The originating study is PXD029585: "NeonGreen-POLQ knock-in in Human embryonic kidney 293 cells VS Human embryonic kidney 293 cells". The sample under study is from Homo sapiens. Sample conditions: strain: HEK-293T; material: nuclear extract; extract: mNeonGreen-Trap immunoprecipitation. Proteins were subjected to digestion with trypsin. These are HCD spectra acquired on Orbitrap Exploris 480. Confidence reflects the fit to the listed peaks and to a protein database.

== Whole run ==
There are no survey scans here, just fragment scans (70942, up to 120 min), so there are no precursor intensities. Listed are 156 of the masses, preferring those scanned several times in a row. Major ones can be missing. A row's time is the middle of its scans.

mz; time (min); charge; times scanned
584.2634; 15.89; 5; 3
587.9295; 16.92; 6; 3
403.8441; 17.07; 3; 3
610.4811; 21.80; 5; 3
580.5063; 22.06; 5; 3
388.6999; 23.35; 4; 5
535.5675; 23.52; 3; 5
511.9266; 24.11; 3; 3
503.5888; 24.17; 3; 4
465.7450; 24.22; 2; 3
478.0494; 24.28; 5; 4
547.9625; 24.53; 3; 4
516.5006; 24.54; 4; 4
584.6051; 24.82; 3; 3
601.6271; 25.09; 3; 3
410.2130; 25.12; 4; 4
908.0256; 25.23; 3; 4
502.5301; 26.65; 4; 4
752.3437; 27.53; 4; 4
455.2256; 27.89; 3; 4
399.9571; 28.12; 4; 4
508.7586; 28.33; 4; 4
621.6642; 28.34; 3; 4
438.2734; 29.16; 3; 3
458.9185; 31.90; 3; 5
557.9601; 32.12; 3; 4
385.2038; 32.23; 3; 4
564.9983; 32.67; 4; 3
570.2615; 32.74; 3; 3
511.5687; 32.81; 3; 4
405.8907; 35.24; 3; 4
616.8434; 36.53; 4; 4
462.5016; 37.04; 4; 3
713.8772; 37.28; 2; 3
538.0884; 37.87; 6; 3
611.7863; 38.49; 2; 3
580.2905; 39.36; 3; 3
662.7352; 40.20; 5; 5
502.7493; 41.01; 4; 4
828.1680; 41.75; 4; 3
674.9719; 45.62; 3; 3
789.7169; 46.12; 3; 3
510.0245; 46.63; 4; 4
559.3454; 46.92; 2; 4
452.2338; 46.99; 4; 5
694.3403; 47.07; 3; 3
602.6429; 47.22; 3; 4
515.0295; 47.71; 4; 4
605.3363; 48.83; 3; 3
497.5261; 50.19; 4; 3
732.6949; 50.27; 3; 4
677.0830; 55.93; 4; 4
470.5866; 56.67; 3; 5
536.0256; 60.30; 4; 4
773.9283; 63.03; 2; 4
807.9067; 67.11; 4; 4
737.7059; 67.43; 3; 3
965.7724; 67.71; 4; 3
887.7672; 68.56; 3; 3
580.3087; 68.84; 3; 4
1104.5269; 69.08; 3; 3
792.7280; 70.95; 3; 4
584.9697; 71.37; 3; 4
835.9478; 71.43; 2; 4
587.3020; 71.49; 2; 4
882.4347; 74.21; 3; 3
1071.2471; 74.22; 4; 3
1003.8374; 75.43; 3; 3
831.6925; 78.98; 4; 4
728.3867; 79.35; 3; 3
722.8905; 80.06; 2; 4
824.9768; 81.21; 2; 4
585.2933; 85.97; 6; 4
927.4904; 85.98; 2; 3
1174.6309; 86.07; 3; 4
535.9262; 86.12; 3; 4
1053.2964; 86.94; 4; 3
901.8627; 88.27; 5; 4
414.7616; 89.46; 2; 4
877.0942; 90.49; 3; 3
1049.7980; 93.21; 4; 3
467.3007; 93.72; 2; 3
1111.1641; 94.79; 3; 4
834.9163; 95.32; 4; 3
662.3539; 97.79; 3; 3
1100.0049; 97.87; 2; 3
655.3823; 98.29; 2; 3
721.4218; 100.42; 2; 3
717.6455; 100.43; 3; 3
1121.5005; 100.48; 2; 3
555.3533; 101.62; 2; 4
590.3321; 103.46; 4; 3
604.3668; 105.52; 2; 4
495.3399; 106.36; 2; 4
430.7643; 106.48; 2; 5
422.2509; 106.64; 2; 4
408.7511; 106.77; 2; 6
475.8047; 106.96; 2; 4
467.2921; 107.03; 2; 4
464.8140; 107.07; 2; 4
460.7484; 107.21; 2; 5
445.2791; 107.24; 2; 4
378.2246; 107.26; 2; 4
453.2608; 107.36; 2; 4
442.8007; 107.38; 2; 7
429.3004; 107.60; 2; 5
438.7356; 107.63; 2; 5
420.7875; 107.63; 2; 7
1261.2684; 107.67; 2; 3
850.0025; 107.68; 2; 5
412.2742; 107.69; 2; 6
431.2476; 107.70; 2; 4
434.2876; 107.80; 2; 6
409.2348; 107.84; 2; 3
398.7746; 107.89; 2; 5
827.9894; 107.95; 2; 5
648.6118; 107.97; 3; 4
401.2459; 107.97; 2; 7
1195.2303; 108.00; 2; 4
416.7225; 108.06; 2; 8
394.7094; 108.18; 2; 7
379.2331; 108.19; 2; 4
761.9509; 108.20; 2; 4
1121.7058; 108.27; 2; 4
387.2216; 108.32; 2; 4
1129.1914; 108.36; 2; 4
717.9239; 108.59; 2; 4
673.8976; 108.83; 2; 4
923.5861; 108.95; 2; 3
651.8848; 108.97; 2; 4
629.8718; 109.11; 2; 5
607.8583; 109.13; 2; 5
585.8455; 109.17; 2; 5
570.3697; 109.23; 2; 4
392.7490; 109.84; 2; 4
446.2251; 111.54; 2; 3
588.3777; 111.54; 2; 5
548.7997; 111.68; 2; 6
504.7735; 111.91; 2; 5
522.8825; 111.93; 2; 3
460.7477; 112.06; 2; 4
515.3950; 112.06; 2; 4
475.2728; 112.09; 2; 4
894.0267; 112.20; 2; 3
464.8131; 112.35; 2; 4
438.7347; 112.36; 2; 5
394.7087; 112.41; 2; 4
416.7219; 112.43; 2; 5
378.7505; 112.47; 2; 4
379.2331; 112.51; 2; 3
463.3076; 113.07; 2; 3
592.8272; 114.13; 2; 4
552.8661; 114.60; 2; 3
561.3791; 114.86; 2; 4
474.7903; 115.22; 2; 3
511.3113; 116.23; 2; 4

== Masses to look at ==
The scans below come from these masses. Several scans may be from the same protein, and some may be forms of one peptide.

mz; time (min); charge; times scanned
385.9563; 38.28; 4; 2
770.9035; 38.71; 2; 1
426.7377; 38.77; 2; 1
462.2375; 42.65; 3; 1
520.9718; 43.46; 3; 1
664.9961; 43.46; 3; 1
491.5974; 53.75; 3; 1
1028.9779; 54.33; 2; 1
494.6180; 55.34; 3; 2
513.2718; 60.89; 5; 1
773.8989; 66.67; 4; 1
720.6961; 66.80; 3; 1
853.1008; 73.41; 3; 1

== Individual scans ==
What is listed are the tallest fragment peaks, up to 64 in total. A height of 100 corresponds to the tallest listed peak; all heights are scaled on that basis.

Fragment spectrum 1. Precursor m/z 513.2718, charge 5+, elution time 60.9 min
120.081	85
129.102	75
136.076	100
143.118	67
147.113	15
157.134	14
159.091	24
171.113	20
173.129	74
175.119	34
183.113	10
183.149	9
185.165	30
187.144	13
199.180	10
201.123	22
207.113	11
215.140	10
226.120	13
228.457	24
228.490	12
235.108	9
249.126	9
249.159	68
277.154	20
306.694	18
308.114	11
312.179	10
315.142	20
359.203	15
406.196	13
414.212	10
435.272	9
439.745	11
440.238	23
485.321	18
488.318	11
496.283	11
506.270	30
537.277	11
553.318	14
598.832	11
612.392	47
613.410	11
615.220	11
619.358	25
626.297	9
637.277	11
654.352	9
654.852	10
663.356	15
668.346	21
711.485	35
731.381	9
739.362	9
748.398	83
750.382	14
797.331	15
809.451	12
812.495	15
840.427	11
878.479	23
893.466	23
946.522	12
Suggested sequence: AVTVYDKPASFFKETPLDLQHR - 90%
Explained peaks:
| m/z | ion |
|---|---|
| 175.119 | y1 |
| 312.179 | y2 |
| 440.238 | y3 |
| 553.318 | y4 |
| 668.346 | y5 |
| 878.479 | y7 |
| 439.745 | y7^2 |
| 893.466 | y15^2 |
| 731.381 | y18^3 |
| 171.113 | b2 |
| 143.118 | a2 |
| 120.081 | F immonium |
| 136.076 | Y immonium |

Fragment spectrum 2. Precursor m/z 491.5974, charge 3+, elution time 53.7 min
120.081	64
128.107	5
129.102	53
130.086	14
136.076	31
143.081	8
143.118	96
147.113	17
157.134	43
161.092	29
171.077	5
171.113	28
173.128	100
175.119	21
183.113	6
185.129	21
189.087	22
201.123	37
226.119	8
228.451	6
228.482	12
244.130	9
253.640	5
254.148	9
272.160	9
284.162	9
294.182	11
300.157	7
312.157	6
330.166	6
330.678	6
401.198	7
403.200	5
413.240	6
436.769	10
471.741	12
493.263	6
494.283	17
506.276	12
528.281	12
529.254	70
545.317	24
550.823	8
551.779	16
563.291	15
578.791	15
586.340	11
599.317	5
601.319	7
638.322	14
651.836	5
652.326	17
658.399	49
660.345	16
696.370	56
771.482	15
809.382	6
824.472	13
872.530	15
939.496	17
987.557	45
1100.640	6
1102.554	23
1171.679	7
Suggested sequence: AVTVYDKPASFFK - 99%
Explained peaks:
| m/z | ion |
|---|---|
| 147.113 | y1 |
| 294.182 | y2 |
| 528.281 | y4 |
| 599.317 | y5 |
| 696.370 | y6 |
| 824.472 | y7 |
| 939.496 | y8 |
| 1102.554 | y9 |
| 551.779 | y9^2 |
| 601.319 | y10^2 |
| 651.836 | y11^2 |
| 171.113 | b2 |
| 272.160 | b3 |
| 129.102 | y1-H2O |
| 130.086 | y1-NH3 |
| 254.148 | b3-H2O |
| 143.118 | a2 |
| 403.200 | internal PASF |
| 120.081 | F immonium |
| 136.076 | Y immonium |
Likely also present: TSIAIDTIINQKR [z=3] - y1 175.119, b2 189.087, y4 545.317, y5 658.399, y6 771.482, y7 872.530, y8 987.557, y9 1100.640, y10 1171.679

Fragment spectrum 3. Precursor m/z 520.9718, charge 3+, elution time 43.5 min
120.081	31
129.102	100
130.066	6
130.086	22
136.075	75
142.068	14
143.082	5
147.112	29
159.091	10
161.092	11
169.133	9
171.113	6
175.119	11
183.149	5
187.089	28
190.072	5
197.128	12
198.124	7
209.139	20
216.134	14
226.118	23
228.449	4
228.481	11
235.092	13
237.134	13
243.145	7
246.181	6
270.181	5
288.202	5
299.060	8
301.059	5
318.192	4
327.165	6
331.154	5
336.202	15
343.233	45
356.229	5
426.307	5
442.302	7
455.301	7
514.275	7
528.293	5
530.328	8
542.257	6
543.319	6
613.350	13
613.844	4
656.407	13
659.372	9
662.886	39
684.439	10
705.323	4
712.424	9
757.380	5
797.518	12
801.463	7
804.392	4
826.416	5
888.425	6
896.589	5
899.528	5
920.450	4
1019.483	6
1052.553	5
Suggested sequence: HVVAVVLGDVGRSPR - 90%
Explained peaks:
| m/z | ion |
|---|---|
| 175.119 | y1 |
| 528.293 | y10^2 |
| 613.350 | y12^2 |
| 662.886 | y13^2 |
| 712.424 | y14^2 |
| 237.134 | b2 |
| 336.202 | b3 |
| 826.416 | y8-NH3 |
| 318.192 | b3-H2O |
| 209.139 | a2 |
Likely also present: MMSKPQTSGAYVLNKVPVK [z=4] - y1 147.112, y2 246.181, y3 343.233, y4 442.302, y6 684.439, y7 797.518, y8 896.589

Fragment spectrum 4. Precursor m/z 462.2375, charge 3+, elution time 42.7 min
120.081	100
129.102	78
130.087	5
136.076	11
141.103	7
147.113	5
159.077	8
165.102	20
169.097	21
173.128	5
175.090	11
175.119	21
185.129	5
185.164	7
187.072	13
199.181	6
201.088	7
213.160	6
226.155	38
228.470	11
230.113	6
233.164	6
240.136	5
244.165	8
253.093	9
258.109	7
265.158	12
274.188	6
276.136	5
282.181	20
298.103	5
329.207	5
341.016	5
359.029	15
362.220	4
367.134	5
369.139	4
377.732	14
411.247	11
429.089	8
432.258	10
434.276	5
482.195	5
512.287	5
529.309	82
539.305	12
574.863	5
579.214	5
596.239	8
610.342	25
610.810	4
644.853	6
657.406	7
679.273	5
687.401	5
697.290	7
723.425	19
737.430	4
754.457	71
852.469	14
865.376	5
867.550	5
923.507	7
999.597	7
Suggested sequence: FQDAAELAQHVR - 99%
Explained peaks:
| m/z | ion |
|---|---|
| 175.119 | y1 |
| 274.188 | y2 |
| 411.247 | y3 |
| 539.305 | y4 |
| 610.342 | y5 |
| 723.425 | y6 |
| 362.220 | y6^2 |
| 852.469 | y7 |
| 923.507 | y8 |
| 276.136 | b2 |
| 610.810 | y11-NH3^2 |
| 258.109 | internal DAA |
| 120.081 | F immonium |
Likely also present: TQDHNTPALLPKPSLGR [z=4] - b2 230.113, y4 432.258, y5 529.309, b5 596.239, y6 657.406, b6 697.290, y7 754.457, b8 865.376

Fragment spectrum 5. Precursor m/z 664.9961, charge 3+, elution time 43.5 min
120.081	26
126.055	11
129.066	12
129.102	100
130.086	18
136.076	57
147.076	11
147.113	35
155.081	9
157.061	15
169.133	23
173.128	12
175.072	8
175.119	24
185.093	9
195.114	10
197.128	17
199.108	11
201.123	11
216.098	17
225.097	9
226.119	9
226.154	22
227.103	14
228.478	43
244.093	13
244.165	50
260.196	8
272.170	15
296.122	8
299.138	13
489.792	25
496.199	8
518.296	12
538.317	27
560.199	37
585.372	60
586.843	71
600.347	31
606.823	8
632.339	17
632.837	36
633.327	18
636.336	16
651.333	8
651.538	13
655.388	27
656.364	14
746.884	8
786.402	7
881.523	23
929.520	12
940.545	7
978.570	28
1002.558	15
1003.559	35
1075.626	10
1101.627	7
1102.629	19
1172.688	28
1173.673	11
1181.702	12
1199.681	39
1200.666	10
Suggested sequence: SSSPEAM[Oxidation]DPPPPKAPPFPK - 90%
Explained peaks:
| m/z | ion |
|---|---|
| 147.113 | y1 |
| 244.165 | y2 |
| 881.523 | y8 |
| 978.570 | y9 |
| 489.792 | y9^2 |
| 1075.626 | y10 |
| 538.317 | y10^2 |
| 1172.688 | y11 |
| 586.843 | y11^2 |
| 175.072 | b2 |
| 129.102 | y1-H2O |
| 130.086 | y1-NH3 |
| 226.154 | y2-H2O |
| 157.061 | b2-H2O |
| 244.093 | b3-H2O |
| 147.076 | a2 |
| 560.199 | internal PEAM[Oxidation]D |
| 120.081 | F immonium |

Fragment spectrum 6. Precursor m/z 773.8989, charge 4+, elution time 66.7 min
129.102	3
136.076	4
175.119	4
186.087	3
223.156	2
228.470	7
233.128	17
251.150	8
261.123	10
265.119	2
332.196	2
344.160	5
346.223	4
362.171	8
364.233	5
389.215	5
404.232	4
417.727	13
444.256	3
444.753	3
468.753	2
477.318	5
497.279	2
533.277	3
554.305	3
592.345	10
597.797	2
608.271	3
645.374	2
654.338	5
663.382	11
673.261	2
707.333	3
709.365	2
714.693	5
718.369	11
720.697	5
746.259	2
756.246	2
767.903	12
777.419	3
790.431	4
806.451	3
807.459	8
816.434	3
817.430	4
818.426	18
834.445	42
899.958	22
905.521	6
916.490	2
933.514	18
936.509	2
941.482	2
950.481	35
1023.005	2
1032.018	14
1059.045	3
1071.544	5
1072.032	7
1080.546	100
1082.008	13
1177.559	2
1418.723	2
Suggested sequence: HLLIDANGVPYTYTVQLEEEPRGPPQR - 99%
Explained peaks:
| m/z | ion |
|---|---|
| 175.119 | y1 |
| 497.279 | y4 |
| 554.305 | y5 |
| 807.459 | y7 |
| 404.232 | y7^2 |
| 936.509 | y8 |
| 468.753 | y8^2 |
| 533.277 | y9^2 |
| 597.797 | y10^2 |
| 654.338 | y11^2 |
| 718.369 | y12^2 |
| 767.903 | y13^2 |
| 818.426 | y14^2 |
| 899.958 | y15^2 |
| 950.481 | y16^2 |
| 1032.018 | y17^2 |
| 1080.546 | y18^2 |
| 720.697 | y18^3 |
| 251.150 | b2 |
| 364.233 | b3 |
| 477.318 | b4 |
| 592.345 | b5 |
| 663.382 | b6 |
| 332.196 | b6^2 |
| 777.419 | b7 |
| 389.215 | b7^2 |
| 834.445 | b8 |
| 417.727 | b8^2 |
| 933.514 | b9 |
| 790.431 | y7-NH3 |
| 1177.559 | y10-NH3 |
| 709.365 | y12-H2O^2 |
| 1023.005 | y17-H2O^2 |
| 1072.032 | y18-NH3^2 |
| 346.223 | b3-H2O |
| 645.374 | b6-H2O |
| 816.434 | b8-H2O |
| 916.490 | b9-NH3 |
| 941.482 | b17-NH3^2 |
| 223.156 | a2 |
| 806.451 | a8 |
| 905.521 | a9 |
| 186.087 | internal AN |
| 233.128 | internal PY-CO |
| 261.123 | internal PY |
| 265.119 | internal YT |
| 344.160 | internal PYT-H2O |
| 362.171 | internal PYT |
| 136.076 | Y immonium |

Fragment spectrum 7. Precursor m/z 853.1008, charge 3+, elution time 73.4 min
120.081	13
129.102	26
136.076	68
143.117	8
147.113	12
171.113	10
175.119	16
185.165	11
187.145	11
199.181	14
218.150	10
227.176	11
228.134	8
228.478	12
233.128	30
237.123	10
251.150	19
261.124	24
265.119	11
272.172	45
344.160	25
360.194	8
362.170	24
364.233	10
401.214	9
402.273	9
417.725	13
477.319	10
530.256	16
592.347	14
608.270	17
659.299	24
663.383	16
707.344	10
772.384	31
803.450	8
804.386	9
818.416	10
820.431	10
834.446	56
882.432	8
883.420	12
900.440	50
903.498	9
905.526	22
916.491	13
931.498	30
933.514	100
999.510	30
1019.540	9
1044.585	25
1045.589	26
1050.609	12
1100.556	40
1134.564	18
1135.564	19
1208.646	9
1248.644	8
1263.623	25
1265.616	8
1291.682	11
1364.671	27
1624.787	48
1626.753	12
Relative to scan 6, this peptide measures about 535.29 Da lighter. Recurring here: scan 6's b3, b4, b5, b6, b8, b8^2, b9 and y1. Moved by the same mass: scan 6's y7 to 272.172 (y2 here), y8 to 401.214 (y3 here).
Suggested sequence: HLLIDANGVPYTYTVQLEEEPR - 99%
Explained peaks:
| m/z | ion |
|---|---|
| 175.119 | y1 |
| 272.172 | y2 |
| 401.214 | y3 |
| 530.256 | y4 |
| 659.299 | y5 |
| 772.384 | y6 |
| 900.440 | y7 |
| 999.510 | y8 |
| 1100.556 | y9 |
| 1263.623 | y10 |
| 1364.671 | y11 |
| 1624.787 | y13 |
| 251.150 | b2 |
| 364.233 | b3 |
| 477.319 | b4 |
| 592.347 | b5 |
| 663.383 | b6 |
| 834.446 | b8 |
| 417.725 | b8^2 |
| 933.514 | b9 |
| 882.432 | y7-H2O |
| 883.420 | y7-NH3 |
| 804.386 | y13-NH3^2 |
| 916.491 | b9-NH3 |
| 820.431 | b15-H2O^2 |
| 1134.564 | b20-H2O^2 |
| 905.526 | a9 |
| 199.181 | internal LL-CO |
| 227.176 | internal LL |
| 228.134 | internal VQ |
| 233.128 | internal PY-CO |
| 237.123 | internal YT-CO |
| 261.124 | internal PY |
| 265.119 | internal YT |
| 344.160 | internal PYT-H2O |
| 360.194 | internal VPY |
| 362.170 | internal PYT |
| 136.076 | Y immonium |

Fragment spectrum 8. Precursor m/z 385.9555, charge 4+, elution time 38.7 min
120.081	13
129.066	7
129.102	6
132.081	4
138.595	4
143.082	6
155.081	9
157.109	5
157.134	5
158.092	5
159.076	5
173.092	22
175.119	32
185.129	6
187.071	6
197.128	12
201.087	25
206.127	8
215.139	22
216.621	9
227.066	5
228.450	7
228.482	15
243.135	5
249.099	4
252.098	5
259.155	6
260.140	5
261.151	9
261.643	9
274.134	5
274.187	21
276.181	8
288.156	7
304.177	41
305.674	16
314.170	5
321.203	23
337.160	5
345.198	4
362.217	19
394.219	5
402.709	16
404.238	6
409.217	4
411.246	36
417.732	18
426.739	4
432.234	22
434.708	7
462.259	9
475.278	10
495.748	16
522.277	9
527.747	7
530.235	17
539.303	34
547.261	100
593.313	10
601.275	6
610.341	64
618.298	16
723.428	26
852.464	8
Against scan 4, this peptide measures about 156.10 Da heavier. The peaks in common include that scan's y1, y2, y3, y4, y5, y6, y6^2 and y7. Shifted by that mass: scan 4's b2 to 432.234 (b3 here).
Suggested sequence: RFQDAAELAQHVR - 99%
Explained peaks:
| m/z | ion |
|---|---|
| 175.119 | y1 |
| 274.187 | y2 |
| 411.246 | y3 |
| 206.127 | y3^2 |
| 539.303 | y4 |
| 610.341 | y5 |
| 305.674 | y5^2 |
| 723.428 | y6 |
| 362.217 | y6^2 |
| 852.464 | y7 |
| 426.739 | y7^2 |
| 462.259 | y8^2 |
| 304.177 | b2 |
| 432.234 | b3 |
| 216.621 | b3^2 |
| 547.261 | b4 |
| 274.134 | b4^2 |
| 618.298 | b5 |
| 157.109 | y1-H2O |
| 158.092 | y1-NH3 |
| 394.219 | y3-NH3 |
| 522.277 | y4-NH3 |
| 261.643 | y4-NH3^2 |
| 593.313 | y5-NH3 |
| 417.732 | y7-H2O^2 |
| 530.235 | b4-NH3 |
| 601.275 | b5-NH3 |
| 276.181 | a2 |
| 404.238 | a3 |
| 143.082 | internal AA |
| 157.134 | internal LA-CO |
| 159.076 | internal DA-CO |
| 173.092 | internal AE-CO |
| 185.129 | internal LA |
| 187.071 | internal DA |
| 201.087 | internal AE |
| 215.139 | internal EL-CO |
| 243.135 | internal EL |
| 314.170 | internal AEL |
| 337.160 | internal AQH |
| 120.081 | F immonium |

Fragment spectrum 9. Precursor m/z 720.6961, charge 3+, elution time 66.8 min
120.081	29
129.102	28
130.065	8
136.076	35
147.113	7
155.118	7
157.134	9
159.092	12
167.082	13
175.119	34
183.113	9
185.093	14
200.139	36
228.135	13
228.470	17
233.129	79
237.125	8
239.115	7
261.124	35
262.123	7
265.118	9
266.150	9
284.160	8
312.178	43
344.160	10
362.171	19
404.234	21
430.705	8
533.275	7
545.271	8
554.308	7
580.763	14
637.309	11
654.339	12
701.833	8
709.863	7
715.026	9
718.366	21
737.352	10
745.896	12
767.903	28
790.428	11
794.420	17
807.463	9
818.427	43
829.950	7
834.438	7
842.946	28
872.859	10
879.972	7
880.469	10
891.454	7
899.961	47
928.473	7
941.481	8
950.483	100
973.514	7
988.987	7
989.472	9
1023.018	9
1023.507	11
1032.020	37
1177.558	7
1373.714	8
Against scan 6, this peptide measures about 932.50 Da lighter. Shared peaks include that scan's y9^2, y11^2, y12^2, y13^2, y14^2, y15^2, y16^2 and y17^2.
Suggested sequence: PYTYTVQLEEEPRGPPQR - 99%
Explained peaks:
| m/z | ion |
|---|---|
| 175.119 | y1 |
| 554.308 | y5 |
| 807.463 | y7 |
| 404.234 | y7^2 |
| 533.275 | y9^2 |
| 654.339 | y11^2 |
| 718.366 | y12^2 |
| 767.903 | y13^2 |
| 818.427 | y14^2 |
| 899.961 | y15^2 |
| 950.483 | y16^2 |
| 1032.020 | y17^2 |
| 261.124 | b2 |
| 362.171 | b3 |
| 790.428 | y7-NH3 |
| 1177.558 | y10-NH3 |
| 709.863 | y12-NH3^2 |
| 891.454 | y15-NH3^2 |
| 941.481 | y16-H2O^2 |
| 1023.018 | y17-H2O^2 |
| 1023.507 | y17-NH3^2 |
| 344.160 | b3-H2O |
| 233.129 | a2 |
| 715.026 | parent-NH3^3 |
| 200.139 | internal VQ-CO |
| 228.135 | internal VQ |
| 237.125 | internal YT-CO |
| 265.118 | internal YT |
| 136.076 | Y immonium |

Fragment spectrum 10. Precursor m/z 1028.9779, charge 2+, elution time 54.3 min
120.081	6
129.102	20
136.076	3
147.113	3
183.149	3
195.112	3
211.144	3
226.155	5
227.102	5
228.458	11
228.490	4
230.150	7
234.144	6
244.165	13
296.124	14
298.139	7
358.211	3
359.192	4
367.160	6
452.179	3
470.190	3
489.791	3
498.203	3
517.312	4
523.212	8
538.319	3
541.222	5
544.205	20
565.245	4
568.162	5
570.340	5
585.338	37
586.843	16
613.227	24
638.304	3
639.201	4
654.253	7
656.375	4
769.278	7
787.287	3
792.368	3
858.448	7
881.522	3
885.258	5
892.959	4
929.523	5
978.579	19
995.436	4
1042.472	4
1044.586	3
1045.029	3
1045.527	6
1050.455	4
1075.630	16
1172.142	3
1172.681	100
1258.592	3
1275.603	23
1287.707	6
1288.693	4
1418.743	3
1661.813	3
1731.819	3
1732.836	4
Against scan 5, this peptide measures about 63.97 Da heavier. Recurring here: that scan's y2, y8, y9, y9^2, y10, y10^2, y11 and y11^2.
Suggested sequence: SSS[Phospho]PEAMDPPPPKAPPFPK - 90% or S[Phospho]SSPEAMDPPPPKAPPFPK - 5%
Explained peaks under the best match:
| m/z | ion |
|---|---|
| 147.113 | y1 |
| 244.165 | y2 |
| 585.338 | y5 |
| 656.375 | y6 |
| 881.522 | y8 |
| 978.579 | y9 |
| 489.791 | y9^2 |
| 1075.630 | y10 |
| 538.319 | y10^2 |
| 1172.681 | y11 |
| 586.843 | y11^2 |
| 1287.707 | y12 |
| 1418.743 | y13 |
| 858.448 | y16^2 |
| 568.162 | b5 |
| 639.201 | b6 |
| 885.258 | b8 |
| 129.102 | y1-H2O |
| 226.155 | y2-H2O |
| 892.959 | y17-H3PO4^2 |
| 470.190 | b5-H3PO4 |
| 541.222 | b6-H3PO4 |
| 787.287 | b8-H3PO4 |
| 195.112 | internal PP |
| 227.102 | internal PE |
| 298.139 | internal PEA |
| 517.312 | internal PPPPK |
| 544.205 | internal PEAMD |
| 120.081 | F immonium |

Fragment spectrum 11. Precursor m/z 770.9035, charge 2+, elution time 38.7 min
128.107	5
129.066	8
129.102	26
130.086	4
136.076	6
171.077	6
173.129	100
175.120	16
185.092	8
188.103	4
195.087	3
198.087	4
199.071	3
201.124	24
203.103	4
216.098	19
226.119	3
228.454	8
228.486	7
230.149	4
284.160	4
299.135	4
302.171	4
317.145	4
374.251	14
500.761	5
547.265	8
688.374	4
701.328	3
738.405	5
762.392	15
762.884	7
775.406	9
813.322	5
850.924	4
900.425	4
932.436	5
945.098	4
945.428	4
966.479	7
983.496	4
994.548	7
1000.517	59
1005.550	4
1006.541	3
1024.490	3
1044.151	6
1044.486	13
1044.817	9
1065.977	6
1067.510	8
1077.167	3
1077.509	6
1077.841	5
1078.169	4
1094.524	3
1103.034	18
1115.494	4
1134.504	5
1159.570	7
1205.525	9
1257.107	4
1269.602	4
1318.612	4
Suggested sequence: RFQDAAELAQHVR - 60%
Explained peaks:
| m/z | ion |
|---|---|
| 175.120 | y1 |
| 994.548 | y9 |
| 547.265 | b4 |
| 762.392 | parent-NH3^2 |

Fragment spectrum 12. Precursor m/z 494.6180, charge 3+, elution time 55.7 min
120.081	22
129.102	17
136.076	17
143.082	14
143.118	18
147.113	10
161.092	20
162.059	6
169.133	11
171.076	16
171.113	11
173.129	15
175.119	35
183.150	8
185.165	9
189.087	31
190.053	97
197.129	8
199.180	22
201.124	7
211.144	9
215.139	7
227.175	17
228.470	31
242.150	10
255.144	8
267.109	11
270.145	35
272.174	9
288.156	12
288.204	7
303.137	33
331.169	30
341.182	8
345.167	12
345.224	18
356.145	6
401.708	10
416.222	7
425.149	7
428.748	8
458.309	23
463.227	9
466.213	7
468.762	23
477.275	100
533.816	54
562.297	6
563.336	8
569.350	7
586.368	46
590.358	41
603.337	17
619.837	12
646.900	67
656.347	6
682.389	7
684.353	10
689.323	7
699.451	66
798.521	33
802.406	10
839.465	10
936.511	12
Suggested sequence: [Acetyl]-M[Oxidation]LLLPPRPPHPR - 99%
Explained peaks:
| m/z | ion |
|---|---|
| 175.119 | y1 |
| 272.174 | y2 |
| 603.337 | y5 |
| 428.748 | y7^2 |
| 477.275 | y8^2 |
| 533.816 | y9^2 |
| 590.358 | y10^2 |
| 646.900 | y11^2 |
| 190.053 | b1 |
| 303.137 | b2 |
| 416.222 | b3 |
| 255.144 | y2-NH3 |
| 839.465 | y7-NH3 |
| 936.511 | y8-NH3 |
| 468.762 | y8-NH3^2 |
| 162.059 | a1 |
| 183.150 | internal LP-CO |
| 199.180 | internal LL-CO |
| 211.144 | internal LP |
| 227.175 | internal LL |
Likely also present: STVLQLGIR [z=2] - b2 189.087, b3 288.156, y2 288.204, y3 345.224, y4 458.309, y5 586.368, y6 699.451, y7 798.521

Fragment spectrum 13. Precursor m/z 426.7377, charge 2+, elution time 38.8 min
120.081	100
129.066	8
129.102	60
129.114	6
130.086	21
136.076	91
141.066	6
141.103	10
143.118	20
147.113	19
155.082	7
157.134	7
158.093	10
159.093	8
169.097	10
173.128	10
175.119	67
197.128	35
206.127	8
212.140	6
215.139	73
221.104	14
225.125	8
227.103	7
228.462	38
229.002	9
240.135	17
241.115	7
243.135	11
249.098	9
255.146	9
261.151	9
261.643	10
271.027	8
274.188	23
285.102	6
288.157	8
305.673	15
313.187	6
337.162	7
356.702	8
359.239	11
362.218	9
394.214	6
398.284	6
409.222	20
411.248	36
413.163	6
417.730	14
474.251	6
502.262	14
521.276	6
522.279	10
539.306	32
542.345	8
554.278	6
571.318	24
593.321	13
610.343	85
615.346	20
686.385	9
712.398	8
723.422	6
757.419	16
Relative to scan 4, this peptide measures about 532.23 Da lighter. The peaks in common include that scan's y1, y2, y3, y4, y5, y6 and y6^2.
Suggested sequence: ELAQHVR - 99%
Explained peaks:
| m/z | ion |
|---|---|
| 175.119 | y1 |
| 274.188 | y2 |
| 411.248 | y3 |
| 539.306 | y4 |
| 610.343 | y5 |
| 305.673 | y5^2 |
| 723.422 | y6 |
| 362.218 | y6^2 |
| 243.135 | b2 |
| 158.093 | y1-NH3 |
| 394.214 | y3-NH3 |
| 522.279 | y4-NH3 |
| 261.643 | y4-NH3^2 |
| 593.321 | y5-NH3 |
| 225.125 | b2-H2O |
| 215.139 | a2 |
| 417.730 | parent-H2O^2 |
| 313.187 | internal LAQ |
| 337.162 | internal AQH |
| 129.114 | R immonium |

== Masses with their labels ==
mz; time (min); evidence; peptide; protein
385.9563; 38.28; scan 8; RFQDAAELAQHVR; ZNF580
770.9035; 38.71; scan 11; RFQDAAELAQHVR (uncertain); ZNF580, if the peptide is right
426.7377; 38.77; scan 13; ELAQHVR; ZNF580
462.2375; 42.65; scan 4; FQDAAELAQHVR; ZNF580
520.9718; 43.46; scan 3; HVVAVVLGDVGRSPR; ALG1
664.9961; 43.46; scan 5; SSSPEAM[Oxidation]DPPPPKAPPFPK; ZNF580
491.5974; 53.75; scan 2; AVTVYDKPASFFK; ALG1 (or a close relative)
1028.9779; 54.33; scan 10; SSS[Phospho]PEAMDPPPPKAPPFPK (site uncertain); ZNF580
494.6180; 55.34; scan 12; [Acetyl]-M[Oxidation]LLLPPRPPHPR; ZNF580
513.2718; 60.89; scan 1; AVTVYDKPASFFKETPLDLQHR; ALG1
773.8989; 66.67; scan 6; HLLIDANGVPYTYTVQLEEEPRGPPQR; ZNF580
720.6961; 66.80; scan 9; PYTYTVQLEEEPRGPPQR; ZNF580
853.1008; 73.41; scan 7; HLLIDANGVPYTYTVQLEEEPR; ZNF580

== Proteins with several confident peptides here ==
- Scans 1, 2 and 3: 3 peptides of Chitobiosyldiphosphodolichol beta-mannosyltransferase (ALG1, Q9BT22). These scans cover residues 34-48 and 211-232 of its 464 residues. 1 of the peptides could also come from a close relative.
- Scans 4, 5, 6, 7, 8, 9, 10, 12 and 13: 8 peptides of Zinc finger protein 580 (ZNF580, Q9UK33). These scans cover residues 1-31, 53-79 and 158-170 of its 172 residues. Scan 11 may belong here too.